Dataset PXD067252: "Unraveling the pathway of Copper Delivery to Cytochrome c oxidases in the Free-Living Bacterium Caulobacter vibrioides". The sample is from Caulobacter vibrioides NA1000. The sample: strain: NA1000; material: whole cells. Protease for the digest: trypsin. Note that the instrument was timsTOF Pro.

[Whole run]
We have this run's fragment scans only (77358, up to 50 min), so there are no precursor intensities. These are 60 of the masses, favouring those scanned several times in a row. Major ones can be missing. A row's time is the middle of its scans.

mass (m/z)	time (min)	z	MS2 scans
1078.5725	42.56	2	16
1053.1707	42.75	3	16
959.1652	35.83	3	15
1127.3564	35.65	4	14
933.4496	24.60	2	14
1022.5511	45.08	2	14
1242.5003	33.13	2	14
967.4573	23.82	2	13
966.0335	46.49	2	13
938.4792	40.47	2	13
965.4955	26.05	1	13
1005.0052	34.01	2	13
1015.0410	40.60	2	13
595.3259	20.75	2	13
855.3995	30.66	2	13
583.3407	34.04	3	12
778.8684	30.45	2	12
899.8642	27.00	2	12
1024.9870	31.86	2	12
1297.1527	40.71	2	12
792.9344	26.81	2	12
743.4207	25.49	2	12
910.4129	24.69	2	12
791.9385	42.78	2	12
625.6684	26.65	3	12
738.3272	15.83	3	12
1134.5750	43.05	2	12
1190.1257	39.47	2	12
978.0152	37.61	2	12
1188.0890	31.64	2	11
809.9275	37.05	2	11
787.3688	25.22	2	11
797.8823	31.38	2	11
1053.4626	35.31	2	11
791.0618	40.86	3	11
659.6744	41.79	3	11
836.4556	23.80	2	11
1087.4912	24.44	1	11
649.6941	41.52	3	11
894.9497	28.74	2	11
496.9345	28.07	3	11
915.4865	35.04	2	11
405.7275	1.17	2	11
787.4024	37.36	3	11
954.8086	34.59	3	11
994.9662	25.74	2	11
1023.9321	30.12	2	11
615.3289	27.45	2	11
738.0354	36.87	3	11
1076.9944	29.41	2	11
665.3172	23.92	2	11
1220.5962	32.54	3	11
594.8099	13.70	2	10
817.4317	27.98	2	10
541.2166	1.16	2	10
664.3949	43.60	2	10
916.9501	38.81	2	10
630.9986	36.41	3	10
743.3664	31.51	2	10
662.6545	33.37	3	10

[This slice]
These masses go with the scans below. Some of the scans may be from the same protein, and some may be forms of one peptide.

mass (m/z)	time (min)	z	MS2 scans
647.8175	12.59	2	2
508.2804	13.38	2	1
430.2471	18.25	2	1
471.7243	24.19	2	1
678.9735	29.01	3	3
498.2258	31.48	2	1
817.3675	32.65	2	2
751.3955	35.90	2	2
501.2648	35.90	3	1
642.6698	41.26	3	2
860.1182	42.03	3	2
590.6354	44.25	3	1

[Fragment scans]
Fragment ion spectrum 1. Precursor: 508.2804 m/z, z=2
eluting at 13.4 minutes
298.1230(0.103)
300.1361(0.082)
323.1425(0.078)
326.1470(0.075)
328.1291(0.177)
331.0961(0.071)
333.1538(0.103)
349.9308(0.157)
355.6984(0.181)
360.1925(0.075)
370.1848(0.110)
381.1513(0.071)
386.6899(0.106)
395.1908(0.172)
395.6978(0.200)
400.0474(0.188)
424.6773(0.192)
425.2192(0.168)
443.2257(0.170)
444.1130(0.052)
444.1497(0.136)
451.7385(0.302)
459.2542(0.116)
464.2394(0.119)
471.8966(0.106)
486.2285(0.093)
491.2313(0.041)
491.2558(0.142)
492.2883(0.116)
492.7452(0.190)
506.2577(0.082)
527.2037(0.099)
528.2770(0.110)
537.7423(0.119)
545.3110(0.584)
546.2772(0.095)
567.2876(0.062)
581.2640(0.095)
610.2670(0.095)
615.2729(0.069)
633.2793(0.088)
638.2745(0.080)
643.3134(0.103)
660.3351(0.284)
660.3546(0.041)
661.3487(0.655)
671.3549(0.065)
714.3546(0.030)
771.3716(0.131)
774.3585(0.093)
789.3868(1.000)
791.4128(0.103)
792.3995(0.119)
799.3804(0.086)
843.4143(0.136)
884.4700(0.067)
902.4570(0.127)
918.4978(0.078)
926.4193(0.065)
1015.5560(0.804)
Annotation:
| m/z | ion |
|---|---|
| 360.1925 | y3 |
| 545.3110 | y5 |
| 660.3351 | y6 |
| 789.3868 | y7 |
| 395.1908 | y7(2+) |
| 902.4570 | y8 |
| 451.7385 | y8(2+) |
| 528.2770 | y5-17 |
| 643.3134 | y6-17 |
| 771.3716 | y7-18 |
| 443.2257 | y8-17(2+) |
Match: LLEDGKGQR (99%)
Source protein: YdcF-like family protein (CCNA_02301, A0A0H3C9H1)

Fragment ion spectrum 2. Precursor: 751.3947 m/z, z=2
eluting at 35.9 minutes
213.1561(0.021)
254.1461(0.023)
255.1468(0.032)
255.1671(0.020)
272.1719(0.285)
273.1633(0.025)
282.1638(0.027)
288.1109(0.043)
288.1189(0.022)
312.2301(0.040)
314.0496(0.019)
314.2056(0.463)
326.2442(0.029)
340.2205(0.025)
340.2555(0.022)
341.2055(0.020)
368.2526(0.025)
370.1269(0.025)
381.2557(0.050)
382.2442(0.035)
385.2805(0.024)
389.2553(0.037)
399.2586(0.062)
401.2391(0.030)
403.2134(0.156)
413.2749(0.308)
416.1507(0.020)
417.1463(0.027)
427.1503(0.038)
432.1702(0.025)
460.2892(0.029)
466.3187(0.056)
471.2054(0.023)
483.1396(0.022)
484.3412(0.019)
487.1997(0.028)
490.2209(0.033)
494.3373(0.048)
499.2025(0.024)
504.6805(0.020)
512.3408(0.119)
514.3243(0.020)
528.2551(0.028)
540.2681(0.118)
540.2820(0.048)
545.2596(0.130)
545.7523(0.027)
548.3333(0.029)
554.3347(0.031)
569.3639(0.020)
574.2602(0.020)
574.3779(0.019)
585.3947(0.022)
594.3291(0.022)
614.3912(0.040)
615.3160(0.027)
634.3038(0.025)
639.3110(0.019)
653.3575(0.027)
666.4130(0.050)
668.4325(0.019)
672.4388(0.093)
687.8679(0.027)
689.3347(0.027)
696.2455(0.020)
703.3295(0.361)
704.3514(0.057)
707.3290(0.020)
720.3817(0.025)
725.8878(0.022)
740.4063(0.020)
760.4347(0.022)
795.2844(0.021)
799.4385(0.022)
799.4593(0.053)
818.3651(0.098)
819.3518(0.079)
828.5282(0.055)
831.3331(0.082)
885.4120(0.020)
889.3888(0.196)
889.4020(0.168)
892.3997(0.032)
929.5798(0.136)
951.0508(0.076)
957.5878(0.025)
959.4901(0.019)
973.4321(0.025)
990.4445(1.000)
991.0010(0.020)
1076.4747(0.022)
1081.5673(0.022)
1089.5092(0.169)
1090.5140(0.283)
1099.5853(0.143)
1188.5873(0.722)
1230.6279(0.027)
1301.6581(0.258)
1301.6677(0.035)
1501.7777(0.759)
Annotation:
| m/z | ion |
|---|---|
| 272.1719 | y2 |
| 403.2134 | y3 |
| 540.2681 | y4 |
| 703.3295 | y5 |
| 818.3651 | y6 |
| 889.4020 | y7 |
| 990.4445 | y8 |
| 1089.5092 | y9 |
| 545.2596 | y9(2+) |
| 1188.5873 | y10 |
| 1301.6677 | y11 |
| 314.2056 | b3 |
| 413.2749 | b4 |
| 512.3408 | b5 |
| 799.4593 | b8 |
| 1099.5853 | b10 |
| 1230.6279 | b11 |
| 255.1468 | y2-17 |
| 973.4321 | y8-17 |
| 494.3373 | b5-18 |
| 666.4130 | b7-18 |
| 1081.5673 | b10-18 |
| 385.2805 | a4 |
| 1501.7777 | precursor |
| 288.1189 | int(TAD) |
| 312.2301 | int(IVV) |
| 326.2442 | int(LIV) |
| 432.1702 | int(YHM) |
Match: SLIVVTADYHMPR (99%)
Source protein: YdcF-like family protein (CCNA_02301, A0A0H3C9H1)
Probably co-isolated: EEEGETGVVLATIR/2 at m/z 751.89, with y4 460.2892, y6 672.4388, y8 828.5282, b8 831.3331, y9 929.5798

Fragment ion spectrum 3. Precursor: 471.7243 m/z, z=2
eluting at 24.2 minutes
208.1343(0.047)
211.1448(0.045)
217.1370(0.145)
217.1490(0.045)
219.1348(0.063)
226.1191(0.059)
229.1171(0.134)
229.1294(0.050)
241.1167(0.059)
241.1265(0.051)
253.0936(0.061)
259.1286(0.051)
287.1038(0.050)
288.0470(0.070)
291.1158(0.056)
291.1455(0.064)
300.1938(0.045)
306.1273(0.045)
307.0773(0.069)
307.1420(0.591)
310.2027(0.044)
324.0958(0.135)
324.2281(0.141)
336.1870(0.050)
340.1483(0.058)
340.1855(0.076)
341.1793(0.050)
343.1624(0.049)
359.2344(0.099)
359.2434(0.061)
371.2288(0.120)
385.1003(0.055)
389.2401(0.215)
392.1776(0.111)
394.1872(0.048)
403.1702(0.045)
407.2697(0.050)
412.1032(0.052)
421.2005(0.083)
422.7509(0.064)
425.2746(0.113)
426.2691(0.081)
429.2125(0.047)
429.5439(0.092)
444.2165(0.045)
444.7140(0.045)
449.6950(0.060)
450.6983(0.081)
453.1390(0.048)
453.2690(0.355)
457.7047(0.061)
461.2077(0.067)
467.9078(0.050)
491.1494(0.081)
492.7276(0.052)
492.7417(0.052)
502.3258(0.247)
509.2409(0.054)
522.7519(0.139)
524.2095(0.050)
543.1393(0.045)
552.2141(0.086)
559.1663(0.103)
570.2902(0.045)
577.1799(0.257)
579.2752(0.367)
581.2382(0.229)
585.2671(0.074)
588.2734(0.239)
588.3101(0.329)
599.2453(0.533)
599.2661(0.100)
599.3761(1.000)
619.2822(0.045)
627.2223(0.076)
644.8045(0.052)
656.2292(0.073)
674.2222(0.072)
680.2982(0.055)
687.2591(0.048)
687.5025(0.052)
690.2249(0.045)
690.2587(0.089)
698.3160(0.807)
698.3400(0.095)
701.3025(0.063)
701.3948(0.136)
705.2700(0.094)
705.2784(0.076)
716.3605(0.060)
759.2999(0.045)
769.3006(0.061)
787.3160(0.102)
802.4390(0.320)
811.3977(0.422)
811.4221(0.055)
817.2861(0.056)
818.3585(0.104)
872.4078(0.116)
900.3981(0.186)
Annotation:
| m/z | ion |
|---|---|
| 307.1420 | y2 |
| 599.2453 | y4 |
| 698.3160 | y5 |
| 811.3977 | y6 |
| 581.2382 | y4-18 |
| 680.2982 | y5-18 |
| 217.1370 | a2 |
| 552.2141 | int(VEYC(cam)) |
Match: MIVEYC(cam)K (95%)
Source protein: YdcF-like family protein (CCNA_02301, A0A0H3C9H1)

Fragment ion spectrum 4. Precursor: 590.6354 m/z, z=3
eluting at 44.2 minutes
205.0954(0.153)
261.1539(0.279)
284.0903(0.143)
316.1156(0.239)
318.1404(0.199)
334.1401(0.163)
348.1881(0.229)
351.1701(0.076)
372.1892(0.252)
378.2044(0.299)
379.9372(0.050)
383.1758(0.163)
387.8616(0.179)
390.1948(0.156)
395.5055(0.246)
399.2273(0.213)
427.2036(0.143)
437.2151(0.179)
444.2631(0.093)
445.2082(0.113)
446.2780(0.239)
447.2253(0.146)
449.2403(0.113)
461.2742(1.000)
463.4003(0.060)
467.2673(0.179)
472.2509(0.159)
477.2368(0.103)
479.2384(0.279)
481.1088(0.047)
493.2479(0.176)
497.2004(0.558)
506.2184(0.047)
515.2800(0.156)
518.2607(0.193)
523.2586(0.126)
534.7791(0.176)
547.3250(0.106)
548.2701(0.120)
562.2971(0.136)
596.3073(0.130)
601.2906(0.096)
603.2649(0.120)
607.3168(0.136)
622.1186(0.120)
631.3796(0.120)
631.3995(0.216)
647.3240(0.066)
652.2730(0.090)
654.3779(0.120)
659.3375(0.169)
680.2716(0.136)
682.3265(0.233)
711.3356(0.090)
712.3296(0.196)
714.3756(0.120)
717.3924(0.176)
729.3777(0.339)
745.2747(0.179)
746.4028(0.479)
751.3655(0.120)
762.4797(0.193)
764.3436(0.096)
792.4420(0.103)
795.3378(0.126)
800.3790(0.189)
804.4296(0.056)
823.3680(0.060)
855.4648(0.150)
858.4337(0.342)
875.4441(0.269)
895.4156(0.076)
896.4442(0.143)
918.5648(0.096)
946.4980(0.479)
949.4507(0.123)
Annotation:
| m/z | ion |
|---|---|
| 261.1539 | y2 |
| 348.1881 | y3 |
| 461.2742 | y4 |
| 631.3796 | y6 |
| 746.4028 | y7 |
| 875.4441 | y8 |
| 946.4980 | y9 |
| 378.2044 | b3 |
| 449.2403 | b4 |
| 596.3073 | b5 |
| 711.3356 | b6 |
| 729.3777 | y7-17 |
| 858.4337 | y8-17 |
| 316.1156 | int(AED) |
| 334.1401 | int(AFD) |
| 399.2273 | int(DGLL) |
| 447.2253 | int(AFDL) |
| 497.2004 | int(YAFD) |
Match: TIYAFDLAEDGLLSNK (99%)
Source protein: D-xylonolactone lactonase (xylC, Q9A9Z1)

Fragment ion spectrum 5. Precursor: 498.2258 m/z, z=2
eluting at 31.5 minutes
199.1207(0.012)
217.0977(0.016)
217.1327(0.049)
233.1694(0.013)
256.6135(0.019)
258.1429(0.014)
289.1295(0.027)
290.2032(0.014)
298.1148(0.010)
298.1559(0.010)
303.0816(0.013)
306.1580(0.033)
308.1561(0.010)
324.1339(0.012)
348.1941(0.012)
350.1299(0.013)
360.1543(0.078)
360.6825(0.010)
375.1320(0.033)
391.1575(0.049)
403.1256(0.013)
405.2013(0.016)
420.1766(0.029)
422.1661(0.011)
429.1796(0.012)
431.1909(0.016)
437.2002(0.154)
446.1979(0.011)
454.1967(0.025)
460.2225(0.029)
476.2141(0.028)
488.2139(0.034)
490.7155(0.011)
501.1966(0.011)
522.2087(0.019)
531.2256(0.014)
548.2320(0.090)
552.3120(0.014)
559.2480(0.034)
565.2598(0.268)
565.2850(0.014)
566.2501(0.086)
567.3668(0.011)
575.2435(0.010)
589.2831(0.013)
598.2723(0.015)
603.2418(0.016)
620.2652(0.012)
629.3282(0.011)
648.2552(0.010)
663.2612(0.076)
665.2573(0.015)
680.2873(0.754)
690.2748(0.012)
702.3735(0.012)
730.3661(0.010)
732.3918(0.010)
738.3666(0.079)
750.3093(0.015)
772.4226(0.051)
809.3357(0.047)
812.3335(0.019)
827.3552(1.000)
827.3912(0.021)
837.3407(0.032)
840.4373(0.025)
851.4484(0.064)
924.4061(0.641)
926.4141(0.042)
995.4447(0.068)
Annotation:
| m/z | ion |
|---|---|
| 306.1580 | y2 |
| 437.2002 | y3 |
| 565.2598 | y4 |
| 680.2873 | y5 |
| 827.3552 | y6 |
| 924.4061 | y7 |
| 431.1909 | b4 |
| 559.2480 | b5 |
| 289.1295 | y2-17 |
| 420.1766 | y3-17 |
| 548.2320 | y4-17 |
| 663.2612 | y5-17 |
| 809.3357 | y6-18 |
| 454.1967 | y7-17(2+) |
| 298.1559 | b3-18 |
| 995.4447 | precursor |
| 360.1543 | int(PFD) |
| 375.1320 | int(DQM) |
| 488.2139 | int(PFDQ) |
Match: APFDQMMR (99%)
Source protein: 1-acyl-sn-glycerol-3-phosphate acyltransferase (CCNA_01977, A0A0H3C8N9)

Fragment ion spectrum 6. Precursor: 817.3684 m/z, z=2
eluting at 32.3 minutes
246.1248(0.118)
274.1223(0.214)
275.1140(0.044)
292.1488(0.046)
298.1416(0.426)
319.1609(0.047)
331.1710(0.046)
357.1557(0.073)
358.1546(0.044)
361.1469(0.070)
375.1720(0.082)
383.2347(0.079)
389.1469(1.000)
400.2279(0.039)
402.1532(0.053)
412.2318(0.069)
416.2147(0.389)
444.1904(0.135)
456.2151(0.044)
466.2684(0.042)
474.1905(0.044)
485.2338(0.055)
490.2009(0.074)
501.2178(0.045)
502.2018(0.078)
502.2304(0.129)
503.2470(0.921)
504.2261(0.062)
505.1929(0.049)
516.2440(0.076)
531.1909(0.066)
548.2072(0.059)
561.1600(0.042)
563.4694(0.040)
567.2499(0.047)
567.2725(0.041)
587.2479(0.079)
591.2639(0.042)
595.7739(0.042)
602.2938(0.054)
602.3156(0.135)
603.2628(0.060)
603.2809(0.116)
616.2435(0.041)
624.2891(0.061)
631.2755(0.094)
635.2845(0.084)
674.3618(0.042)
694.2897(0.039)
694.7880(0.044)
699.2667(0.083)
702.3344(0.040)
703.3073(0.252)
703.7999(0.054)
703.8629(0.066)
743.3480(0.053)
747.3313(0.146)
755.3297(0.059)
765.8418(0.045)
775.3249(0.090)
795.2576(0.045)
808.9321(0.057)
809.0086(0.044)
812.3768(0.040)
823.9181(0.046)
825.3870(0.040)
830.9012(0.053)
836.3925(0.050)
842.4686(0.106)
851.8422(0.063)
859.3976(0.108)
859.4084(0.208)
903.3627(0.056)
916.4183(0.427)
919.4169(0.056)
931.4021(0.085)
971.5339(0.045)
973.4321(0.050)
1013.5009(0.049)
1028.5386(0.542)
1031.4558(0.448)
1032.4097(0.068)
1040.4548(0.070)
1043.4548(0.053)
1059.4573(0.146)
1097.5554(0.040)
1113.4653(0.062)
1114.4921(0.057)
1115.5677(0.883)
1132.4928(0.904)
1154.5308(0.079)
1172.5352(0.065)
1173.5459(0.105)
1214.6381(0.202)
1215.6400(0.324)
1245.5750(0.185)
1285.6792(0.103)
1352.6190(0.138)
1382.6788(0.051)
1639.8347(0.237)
Annotation:
| m/z | ion |
|---|---|
| 319.1609 | y3 |
| 416.2147 | y4 |
| 503.2470 | y5 |
| 602.3156 | y6 |
| 859.3976 | y8 |
| 916.4183 | y9 |
| 1031.4558 | y10 |
| 1132.4928 | y11 |
| 1245.5750 | y12 |
| 703.3073 | y13(2+) |
| 389.1469 | b3 |
| 502.2304 | b4 |
| 603.2809 | b5 |
| 775.3249 | b7 |
| 1032.4097 | b9 |
| 485.2338 | y5-18 |
| 1114.4921 | y11-18 |
| 694.7880 | y13-17(2+) |
| 1113.4653 | b10-18 |
| 747.3313 | a7 |
| 246.1248 | int(IC(cam)-28) |
| 274.1223 | int(IC(cam)) |
| 357.1557 | int(PC(cam)V) |
| 375.1720 | int(C(cam)IT) |
| 444.1904 | int(PC(cam)VS) |
Match: DIC(cam)ITN(deam)GPC(cam)VSPDGK (99%)
Source protein: D-xylonolactone lactonase (xylC, Q9A9Z1)

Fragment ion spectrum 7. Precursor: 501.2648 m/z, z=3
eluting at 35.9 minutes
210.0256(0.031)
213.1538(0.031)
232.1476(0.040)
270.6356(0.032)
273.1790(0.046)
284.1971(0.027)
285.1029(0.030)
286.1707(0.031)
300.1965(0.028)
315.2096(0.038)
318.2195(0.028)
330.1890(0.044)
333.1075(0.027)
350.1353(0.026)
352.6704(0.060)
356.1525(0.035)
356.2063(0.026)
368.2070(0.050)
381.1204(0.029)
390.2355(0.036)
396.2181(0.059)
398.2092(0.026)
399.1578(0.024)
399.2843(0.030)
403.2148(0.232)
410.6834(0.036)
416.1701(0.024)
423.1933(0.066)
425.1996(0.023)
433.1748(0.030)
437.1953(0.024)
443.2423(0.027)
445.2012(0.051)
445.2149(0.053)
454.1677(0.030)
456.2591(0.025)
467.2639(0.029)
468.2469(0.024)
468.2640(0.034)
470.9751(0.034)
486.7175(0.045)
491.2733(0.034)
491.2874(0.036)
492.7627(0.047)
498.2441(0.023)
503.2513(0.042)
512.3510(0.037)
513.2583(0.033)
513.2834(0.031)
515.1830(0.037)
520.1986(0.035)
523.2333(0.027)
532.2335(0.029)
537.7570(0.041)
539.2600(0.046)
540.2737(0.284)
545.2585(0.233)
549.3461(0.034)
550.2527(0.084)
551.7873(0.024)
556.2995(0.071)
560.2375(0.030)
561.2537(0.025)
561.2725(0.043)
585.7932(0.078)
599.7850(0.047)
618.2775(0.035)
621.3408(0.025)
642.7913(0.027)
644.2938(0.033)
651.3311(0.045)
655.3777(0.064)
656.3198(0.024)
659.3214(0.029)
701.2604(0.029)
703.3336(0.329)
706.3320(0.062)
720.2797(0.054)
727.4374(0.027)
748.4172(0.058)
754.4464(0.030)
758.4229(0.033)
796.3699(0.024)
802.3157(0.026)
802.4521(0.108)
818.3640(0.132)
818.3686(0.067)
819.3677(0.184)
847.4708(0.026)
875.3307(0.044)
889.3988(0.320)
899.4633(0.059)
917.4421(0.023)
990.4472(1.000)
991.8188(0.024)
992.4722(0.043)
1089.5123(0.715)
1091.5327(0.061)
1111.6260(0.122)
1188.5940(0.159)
The same neutral mass as scan 2, in a different charge state and at about the same time. Recurring here: scan 2's y4, y5, y6, y7, y8, y9, y9(2+) and y10.
Annotation:
| m/z | ion |
|---|---|
| 403.2148 | y3 |
| 540.2737 | y4 |
| 270.6356 | y4(2+) |
| 703.3336 | y5 |
| 818.3640 | y6 |
| 889.3988 | y7 |
| 445.2012 | y7(2+) |
| 990.4472 | y8 |
| 1089.5123 | y9 |
| 545.2585 | y9(2+) |
| 1188.5940 | y10 |
| 651.3311 | y11(2+) |
| 512.3510 | b5 |
| 486.7175 | y8-18(2+) |
| 585.7932 | y10-18(2+) |
| 350.1353 | int(ADY) |
Match: SLIVVTADYHMPR (99%)
Source protein: YdcF-like family protein (CCNA_02301, A0A0H3C9H1)
Probably co-isolated: KNLEAVVASVTAATK/3 at m/z 501.29, with y4 390.2355, b6 655.3777, y8 748.4172, b7 754.4464

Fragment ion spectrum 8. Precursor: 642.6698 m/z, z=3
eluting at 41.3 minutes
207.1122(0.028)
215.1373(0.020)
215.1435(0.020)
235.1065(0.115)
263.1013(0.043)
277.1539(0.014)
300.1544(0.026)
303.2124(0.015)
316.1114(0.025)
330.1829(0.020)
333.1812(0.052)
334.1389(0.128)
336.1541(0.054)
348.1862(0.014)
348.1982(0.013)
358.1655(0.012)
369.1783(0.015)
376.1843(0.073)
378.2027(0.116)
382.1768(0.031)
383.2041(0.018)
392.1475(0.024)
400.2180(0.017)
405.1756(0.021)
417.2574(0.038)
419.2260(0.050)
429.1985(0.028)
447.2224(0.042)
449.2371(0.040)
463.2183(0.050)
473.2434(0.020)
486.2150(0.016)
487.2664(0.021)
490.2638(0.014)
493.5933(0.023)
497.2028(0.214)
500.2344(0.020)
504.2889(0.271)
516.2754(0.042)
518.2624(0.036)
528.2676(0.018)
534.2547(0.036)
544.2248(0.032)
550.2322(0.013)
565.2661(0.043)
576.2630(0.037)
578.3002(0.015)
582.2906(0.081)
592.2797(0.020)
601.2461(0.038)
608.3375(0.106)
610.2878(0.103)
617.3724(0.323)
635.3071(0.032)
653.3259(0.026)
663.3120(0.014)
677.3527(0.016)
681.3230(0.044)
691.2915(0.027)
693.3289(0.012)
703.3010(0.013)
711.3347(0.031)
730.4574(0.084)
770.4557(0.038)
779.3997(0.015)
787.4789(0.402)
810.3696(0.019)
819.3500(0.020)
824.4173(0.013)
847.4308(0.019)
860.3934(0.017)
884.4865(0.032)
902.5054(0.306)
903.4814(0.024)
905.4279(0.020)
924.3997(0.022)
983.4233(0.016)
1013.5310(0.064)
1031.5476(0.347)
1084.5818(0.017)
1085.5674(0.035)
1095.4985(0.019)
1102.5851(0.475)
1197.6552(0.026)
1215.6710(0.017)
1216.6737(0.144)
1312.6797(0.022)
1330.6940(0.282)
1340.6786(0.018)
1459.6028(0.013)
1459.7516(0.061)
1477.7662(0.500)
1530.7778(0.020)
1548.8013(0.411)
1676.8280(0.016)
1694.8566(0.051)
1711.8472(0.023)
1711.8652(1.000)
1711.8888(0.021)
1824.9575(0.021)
Against scan 4, the neutral mass is about 156.10 Da heavier. Recurring here: that scan's b3, b4 and b6. Shifted by that mass: that scan's y2 to 417.2574 (y3 here), y3 to 504.2889 (y4 here), y4 to 617.3724 (y5 here), y6 to 787.4789 (y7 here), y7 to 902.5054 (y8 here).
Annotation:
| m/z | ion |
|---|---|
| 303.2124 | y2 |
| 417.2574 | y3 |
| 504.2889 | y4 |
| 617.3724 | y5 |
| 730.4574 | y6 |
| 787.4789 | y7 |
| 902.5054 | y8 |
| 1031.5476 | y9 |
| 516.2754 | y9(2+) |
| 1102.5851 | y10 |
| 1215.6710 | y11 |
| 608.3375 | y11(2+) |
| 1330.6940 | y12 |
| 1477.7662 | y13 |
| 1548.8013 | y14 |
| 1711.8652 | y15 |
| 1824.9575 | y16 |
| 215.1373 | b2 |
| 378.2027 | b3 |
| 449.2371 | b4 |
| 711.3347 | b6 |
| 824.4173 | b7 |
| 487.2664 | y4-17 |
| 770.4557 | y7-17 |
| 884.4865 | y8-18 |
| 1013.5310 | y9-18 |
| 1084.5818 | y10-18 |
| 1085.5674 | y10-17 |
| 1197.6552 | y11-18 |
| 1312.6797 | y12-18 |
| 1459.7516 | y13-18 |
| 1530.7778 | y14-18 |
| 847.4308 | y15-18(2+) |
| 578.3002 | b5-18 |
| 693.3289 | b6-18 |
| 207.1122 | int(YA-28) |
| 235.1065 | int(YA) |
| 263.1013 | int(FD) |
| 277.1539 | int(IY) |
| 300.1544 | int(DLA) |
| 316.1114 | int(AED) |
| 334.1389 | int(AFD) |
| 376.1843 | int(FDL) |
| 382.1768 | int(YAF) |
| 429.1985 | int(DLAE) |
| 447.2224 | int(AFDL) |
| 497.2028 | int(YAFD) |
Match: TIYAFDLAEDGLLSNKR (99%)
Source protein: D-xylonolactone lactonase (xylC, Q9A9Z1)

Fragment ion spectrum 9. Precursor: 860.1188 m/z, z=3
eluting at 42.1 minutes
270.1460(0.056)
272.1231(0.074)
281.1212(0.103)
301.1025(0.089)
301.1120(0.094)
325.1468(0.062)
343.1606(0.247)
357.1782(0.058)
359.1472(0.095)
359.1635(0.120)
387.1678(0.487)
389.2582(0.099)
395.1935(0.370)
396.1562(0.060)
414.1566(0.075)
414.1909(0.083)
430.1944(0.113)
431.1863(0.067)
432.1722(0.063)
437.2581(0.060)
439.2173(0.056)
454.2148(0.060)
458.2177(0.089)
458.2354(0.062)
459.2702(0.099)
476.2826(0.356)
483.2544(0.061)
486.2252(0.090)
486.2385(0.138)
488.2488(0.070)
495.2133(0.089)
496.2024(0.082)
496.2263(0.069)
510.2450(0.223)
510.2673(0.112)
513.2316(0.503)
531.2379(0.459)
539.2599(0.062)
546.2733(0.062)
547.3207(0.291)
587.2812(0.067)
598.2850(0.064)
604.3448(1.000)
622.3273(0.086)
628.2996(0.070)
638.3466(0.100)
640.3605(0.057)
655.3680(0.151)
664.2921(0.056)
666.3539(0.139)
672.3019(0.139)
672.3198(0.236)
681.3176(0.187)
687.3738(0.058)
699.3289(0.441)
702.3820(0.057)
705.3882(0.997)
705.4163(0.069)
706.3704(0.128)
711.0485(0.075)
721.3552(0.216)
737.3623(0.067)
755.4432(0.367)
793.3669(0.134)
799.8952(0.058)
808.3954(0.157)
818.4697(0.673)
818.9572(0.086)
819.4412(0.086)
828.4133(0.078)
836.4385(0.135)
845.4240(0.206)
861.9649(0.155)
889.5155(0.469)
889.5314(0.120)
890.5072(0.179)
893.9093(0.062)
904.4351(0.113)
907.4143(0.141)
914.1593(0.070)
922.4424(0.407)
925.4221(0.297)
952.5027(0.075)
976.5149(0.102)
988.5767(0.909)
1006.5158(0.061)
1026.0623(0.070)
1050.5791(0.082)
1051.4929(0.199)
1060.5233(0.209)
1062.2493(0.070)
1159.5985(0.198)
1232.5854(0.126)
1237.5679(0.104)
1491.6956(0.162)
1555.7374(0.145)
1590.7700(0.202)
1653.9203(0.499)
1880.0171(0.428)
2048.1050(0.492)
Annotation:
| m/z | ion |
|---|---|
| 389.2582 | y3 |
| 476.2826 | y4 |
| 547.3207 | y5 |
| 604.3448 | y6 |
| 705.3882 | y7 |
| 818.4697 | y8 |
| 889.5155 | y9 |
| 988.5767 | y10 |
| 1653.9203 | y17 |
| 1880.0171 | y19 |
| 2048.1050 | y21 |
| 343.1606 | b3 |
| 430.1944 | b4 |
| 531.2379 | b5 |
| 628.2996 | b6 |
| 699.3289 | b7 |
| 925.4221 | b9 |
| 1491.6956 | b15 |
| 1590.7700 | b16 |
| 687.3738 | y7-18 |
| 818.9572 | y17-17(2+) |
| 325.1468 | b3-18 |
| 513.2316 | b5-18 |
| 681.3176 | b7-18 |
| 907.4143 | b9-18 |
| 270.1460 | int(TPA) |
| 272.1231 | int(DGV) |
| 357.1782 | int(STPA) |
| 395.1935 | int(PAPE) |
| 432.1722 | int(DQST) |
Match: VDQSTPAPEPPISDGVVALTGASTLR (99%)
Source protein: YdcF-like family protein (CCNA_02301, A0A0H3C9H1)

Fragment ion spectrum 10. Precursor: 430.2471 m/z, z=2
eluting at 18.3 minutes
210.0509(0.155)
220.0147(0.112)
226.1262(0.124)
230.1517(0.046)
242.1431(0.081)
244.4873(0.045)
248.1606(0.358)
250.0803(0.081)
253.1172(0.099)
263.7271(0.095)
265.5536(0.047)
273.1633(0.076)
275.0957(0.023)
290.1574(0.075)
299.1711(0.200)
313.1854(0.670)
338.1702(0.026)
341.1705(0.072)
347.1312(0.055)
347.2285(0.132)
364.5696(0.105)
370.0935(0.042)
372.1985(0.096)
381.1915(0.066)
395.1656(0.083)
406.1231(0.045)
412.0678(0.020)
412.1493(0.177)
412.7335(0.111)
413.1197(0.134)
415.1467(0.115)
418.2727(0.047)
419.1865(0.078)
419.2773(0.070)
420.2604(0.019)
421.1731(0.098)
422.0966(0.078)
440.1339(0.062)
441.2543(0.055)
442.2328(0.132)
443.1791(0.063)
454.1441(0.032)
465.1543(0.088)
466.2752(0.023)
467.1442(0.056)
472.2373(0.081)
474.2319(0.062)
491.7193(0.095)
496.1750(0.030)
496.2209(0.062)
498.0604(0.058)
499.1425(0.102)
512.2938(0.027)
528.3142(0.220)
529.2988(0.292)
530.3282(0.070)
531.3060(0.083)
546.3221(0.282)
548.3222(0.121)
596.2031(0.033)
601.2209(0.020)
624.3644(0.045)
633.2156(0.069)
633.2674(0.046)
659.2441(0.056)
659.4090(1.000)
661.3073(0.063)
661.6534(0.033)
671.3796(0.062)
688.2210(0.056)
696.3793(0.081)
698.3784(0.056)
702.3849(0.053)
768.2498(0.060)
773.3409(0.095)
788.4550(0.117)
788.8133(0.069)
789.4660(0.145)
Annotation:
| m/z | ion |
|---|---|
| 248.1606 | y2 |
| 347.2285 | y3 |
| 418.2727 | y4 |
| 546.3221 | y5 |
| 659.4090 | y6 |
| 788.4550 | y7 |
| 442.2328 | b4 |
| 230.1517 | y2-18 |
| 528.3142 | y5-18 |
| 529.2988 | y5-17 |
| 299.1711 | int(QAV) |
| 313.1854 | int(IQA) |
Match: AEIQAVTK (99%)
Source protein: YdcF-like family protein (CCNA_02301, A0A0H3C9H1)

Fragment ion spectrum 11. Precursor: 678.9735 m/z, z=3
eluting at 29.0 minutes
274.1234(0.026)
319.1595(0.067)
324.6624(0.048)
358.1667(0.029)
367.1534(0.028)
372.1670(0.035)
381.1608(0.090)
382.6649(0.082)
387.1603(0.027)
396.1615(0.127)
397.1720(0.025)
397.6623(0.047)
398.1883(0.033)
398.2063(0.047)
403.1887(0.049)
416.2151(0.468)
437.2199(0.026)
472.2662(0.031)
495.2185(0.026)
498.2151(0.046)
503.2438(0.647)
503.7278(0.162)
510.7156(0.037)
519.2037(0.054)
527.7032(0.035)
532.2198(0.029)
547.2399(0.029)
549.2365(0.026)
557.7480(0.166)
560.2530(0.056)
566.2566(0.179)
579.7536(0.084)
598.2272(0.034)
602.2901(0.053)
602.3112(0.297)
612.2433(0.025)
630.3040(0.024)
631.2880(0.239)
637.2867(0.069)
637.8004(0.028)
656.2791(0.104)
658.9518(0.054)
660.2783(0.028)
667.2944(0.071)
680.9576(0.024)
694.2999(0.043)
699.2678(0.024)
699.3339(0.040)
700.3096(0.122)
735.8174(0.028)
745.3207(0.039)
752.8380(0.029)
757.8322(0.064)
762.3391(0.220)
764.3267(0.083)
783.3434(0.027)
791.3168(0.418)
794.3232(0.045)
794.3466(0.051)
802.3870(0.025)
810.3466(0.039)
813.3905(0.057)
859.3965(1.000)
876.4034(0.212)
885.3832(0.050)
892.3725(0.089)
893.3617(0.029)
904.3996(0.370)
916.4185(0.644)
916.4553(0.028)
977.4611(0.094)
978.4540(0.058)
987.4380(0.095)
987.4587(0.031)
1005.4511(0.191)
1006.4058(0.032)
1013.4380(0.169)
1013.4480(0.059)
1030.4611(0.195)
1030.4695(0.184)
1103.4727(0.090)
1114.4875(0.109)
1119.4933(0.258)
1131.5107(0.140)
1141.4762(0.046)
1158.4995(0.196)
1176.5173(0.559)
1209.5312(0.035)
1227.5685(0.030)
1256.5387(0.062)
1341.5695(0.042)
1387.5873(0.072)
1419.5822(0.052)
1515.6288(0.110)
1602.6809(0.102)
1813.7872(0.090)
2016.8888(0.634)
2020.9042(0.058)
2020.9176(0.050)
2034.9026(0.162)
Against scan 6, this peptide measures about 401.18 Da heavier. Shared peaks include that scan's y3, y4, y5, y6, y8 and y9. Moved by the same mass: that scan's b7 to 1176.5173 (b10 here).
Annotation:
| m/z | ion |
|---|---|
| 319.1595 | y3 |
| 416.2151 | y4 |
| 503.2438 | y5 |
| 602.3112 | y6 |
| 762.3391 | y7 |
| 859.3965 | y8 |
| 916.4185 | y9 |
| 1030.4611 | y10 |
| 1131.5107 | y11 |
| 566.2566 | y11(2+) |
| 631.2880 | b5 |
| 791.3168 | b6 |
| 396.1615 | b6(2+) |
| 904.3996 | b7 |
| 1005.4511 | b8 |
| 1119.4933 | b9 |
| 560.2530 | b9(2+) |
| 1176.5173 | b10 |
| 637.2867 | b11(2+) |
| 810.3466 | b14(2+) |
| 398.2063 | y4-18 |
| 745.3207 | y7-17 |
| 1013.4380 | y10-17 |
| 1114.4875 | y11-17 |
| 557.7480 | y11-17(2+) |
| 1227.5685 | y12-17 |
| 1387.5873 | y13-17 |
| 694.2999 | y13-17(2+) |
| 387.1603 | b6-18(2+) |
| 987.4380 | b8-18 |
| 1158.4995 | b10-18 |
| 579.7536 | b10-18(2+) |
| 1256.5387 | b11-17 |
| 1515.6288 | b13-17 |
| 757.8322 | b13-18(2+) |
| 1602.6809 | b14-17 |
| 1813.7872 | b16-18 |
| 876.4034 | a7 |
| 2034.9026 | precursor |
| 274.1234 | int(IC(cam)) |
Match: MDRDIC(cam)ITNGPC(cam)VSPDGK (99%)
Source protein: D-xylonolactone lactonase (xylC, Q9A9Z1)

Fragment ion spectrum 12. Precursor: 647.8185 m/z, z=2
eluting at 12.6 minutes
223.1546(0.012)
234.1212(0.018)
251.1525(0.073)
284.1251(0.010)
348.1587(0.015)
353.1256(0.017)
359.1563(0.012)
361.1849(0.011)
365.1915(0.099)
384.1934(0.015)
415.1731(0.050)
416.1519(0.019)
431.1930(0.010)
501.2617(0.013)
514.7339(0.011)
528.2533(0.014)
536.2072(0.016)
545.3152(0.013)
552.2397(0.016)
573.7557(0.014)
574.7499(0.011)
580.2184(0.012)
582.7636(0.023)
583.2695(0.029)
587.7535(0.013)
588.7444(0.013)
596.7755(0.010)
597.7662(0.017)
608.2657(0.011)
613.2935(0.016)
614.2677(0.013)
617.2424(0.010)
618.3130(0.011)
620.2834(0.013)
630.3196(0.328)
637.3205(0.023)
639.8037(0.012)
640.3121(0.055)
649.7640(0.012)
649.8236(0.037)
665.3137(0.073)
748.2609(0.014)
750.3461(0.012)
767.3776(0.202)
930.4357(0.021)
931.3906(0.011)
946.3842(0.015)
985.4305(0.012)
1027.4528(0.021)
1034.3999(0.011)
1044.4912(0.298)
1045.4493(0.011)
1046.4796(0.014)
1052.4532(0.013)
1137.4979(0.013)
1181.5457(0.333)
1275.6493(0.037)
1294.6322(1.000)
Annotation:
| m/z | ion |
|---|---|
| 361.1849 | y3 |
| 630.3196 | y6 |
| 767.3776 | y7 |
| 384.1934 | y7(2+) |
| 930.4357 | y8 |
| 1044.4912 | y9 |
| 1181.5457 | y10 |
| 251.1525 | b2 |
| 365.1915 | b3 |
| 528.2533 | b4 |
| 665.3137 | b5 |
| 613.2935 | y6-17 |
| 750.3461 | y7-17 |
| 1027.4528 | y9-17 |
| 582.7636 | y10-17(2+) |
| 552.2397 | b10-17(2+) |
| 223.1546 | a2 |
| 637.3205 | a5 |
| 1294.6322 | precursor |
| 359.1563 | int(ATGE) |
| 415.1731 | int(HNY) |
| 583.2695 | y10-17(2+)+i |
Match: IHNYHPATGER (99%)
Source protein: D-xylonolactone lactonase (xylC, Q9A9Z1)

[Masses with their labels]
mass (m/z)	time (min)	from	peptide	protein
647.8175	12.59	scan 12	IHNYHPATGER	xylC
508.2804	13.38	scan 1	LLEDGKGQR	YdcF-like family protein (A0A0H3C9H1)
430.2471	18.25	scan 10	AEIQAVTK	YdcF-like family protein (A0A0H3C9H1)
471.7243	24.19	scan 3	MIVEYC(cam)K	YdcF-like family protein (A0A0H3C9H1)
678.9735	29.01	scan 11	MDRDIC(cam)ITNGPC(cam)VSPDGK	xylC
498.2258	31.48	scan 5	APFDQMMR	1-acyl-sn-glycerol-3-phosphate acyltransferase (A0A0H3C8N9)
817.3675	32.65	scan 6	DIC(cam)ITN(deam)GPC(cam)VSPDGK	xylC
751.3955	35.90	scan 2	SLIVVTADYHMPR	YdcF-like family protein (A0A0H3C9H1)
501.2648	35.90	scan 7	SLIVVTADYHMPR	YdcF-like family protein (A0A0H3C9H1)
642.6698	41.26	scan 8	TIYAFDLAEDGLLSNKR	xylC
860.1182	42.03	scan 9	VDQSTPAPEPPISDGVVALTGASTLR	YdcF-like family protein (A0A0H3C9H1)
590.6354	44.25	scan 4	TIYAFDLAEDGLLSNK	xylC

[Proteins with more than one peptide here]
- Scans 1, 2, 3, 7, 9 and 10: 5 peptides of YdcF-like family protein (CCNA_02301, A0A0H3C9H1). These scans cover residues 25-50, 57-65, 78-85, 122-134 and 172-178 of its 205 residues.
- Scans 4, 6, 8, 11 and 12: 5 peptides of D-xylonolactone lactonase (xylC, Q9A9Z1). These scans cover residues 36-46, 137-154 and 165-181 of its 289 residues.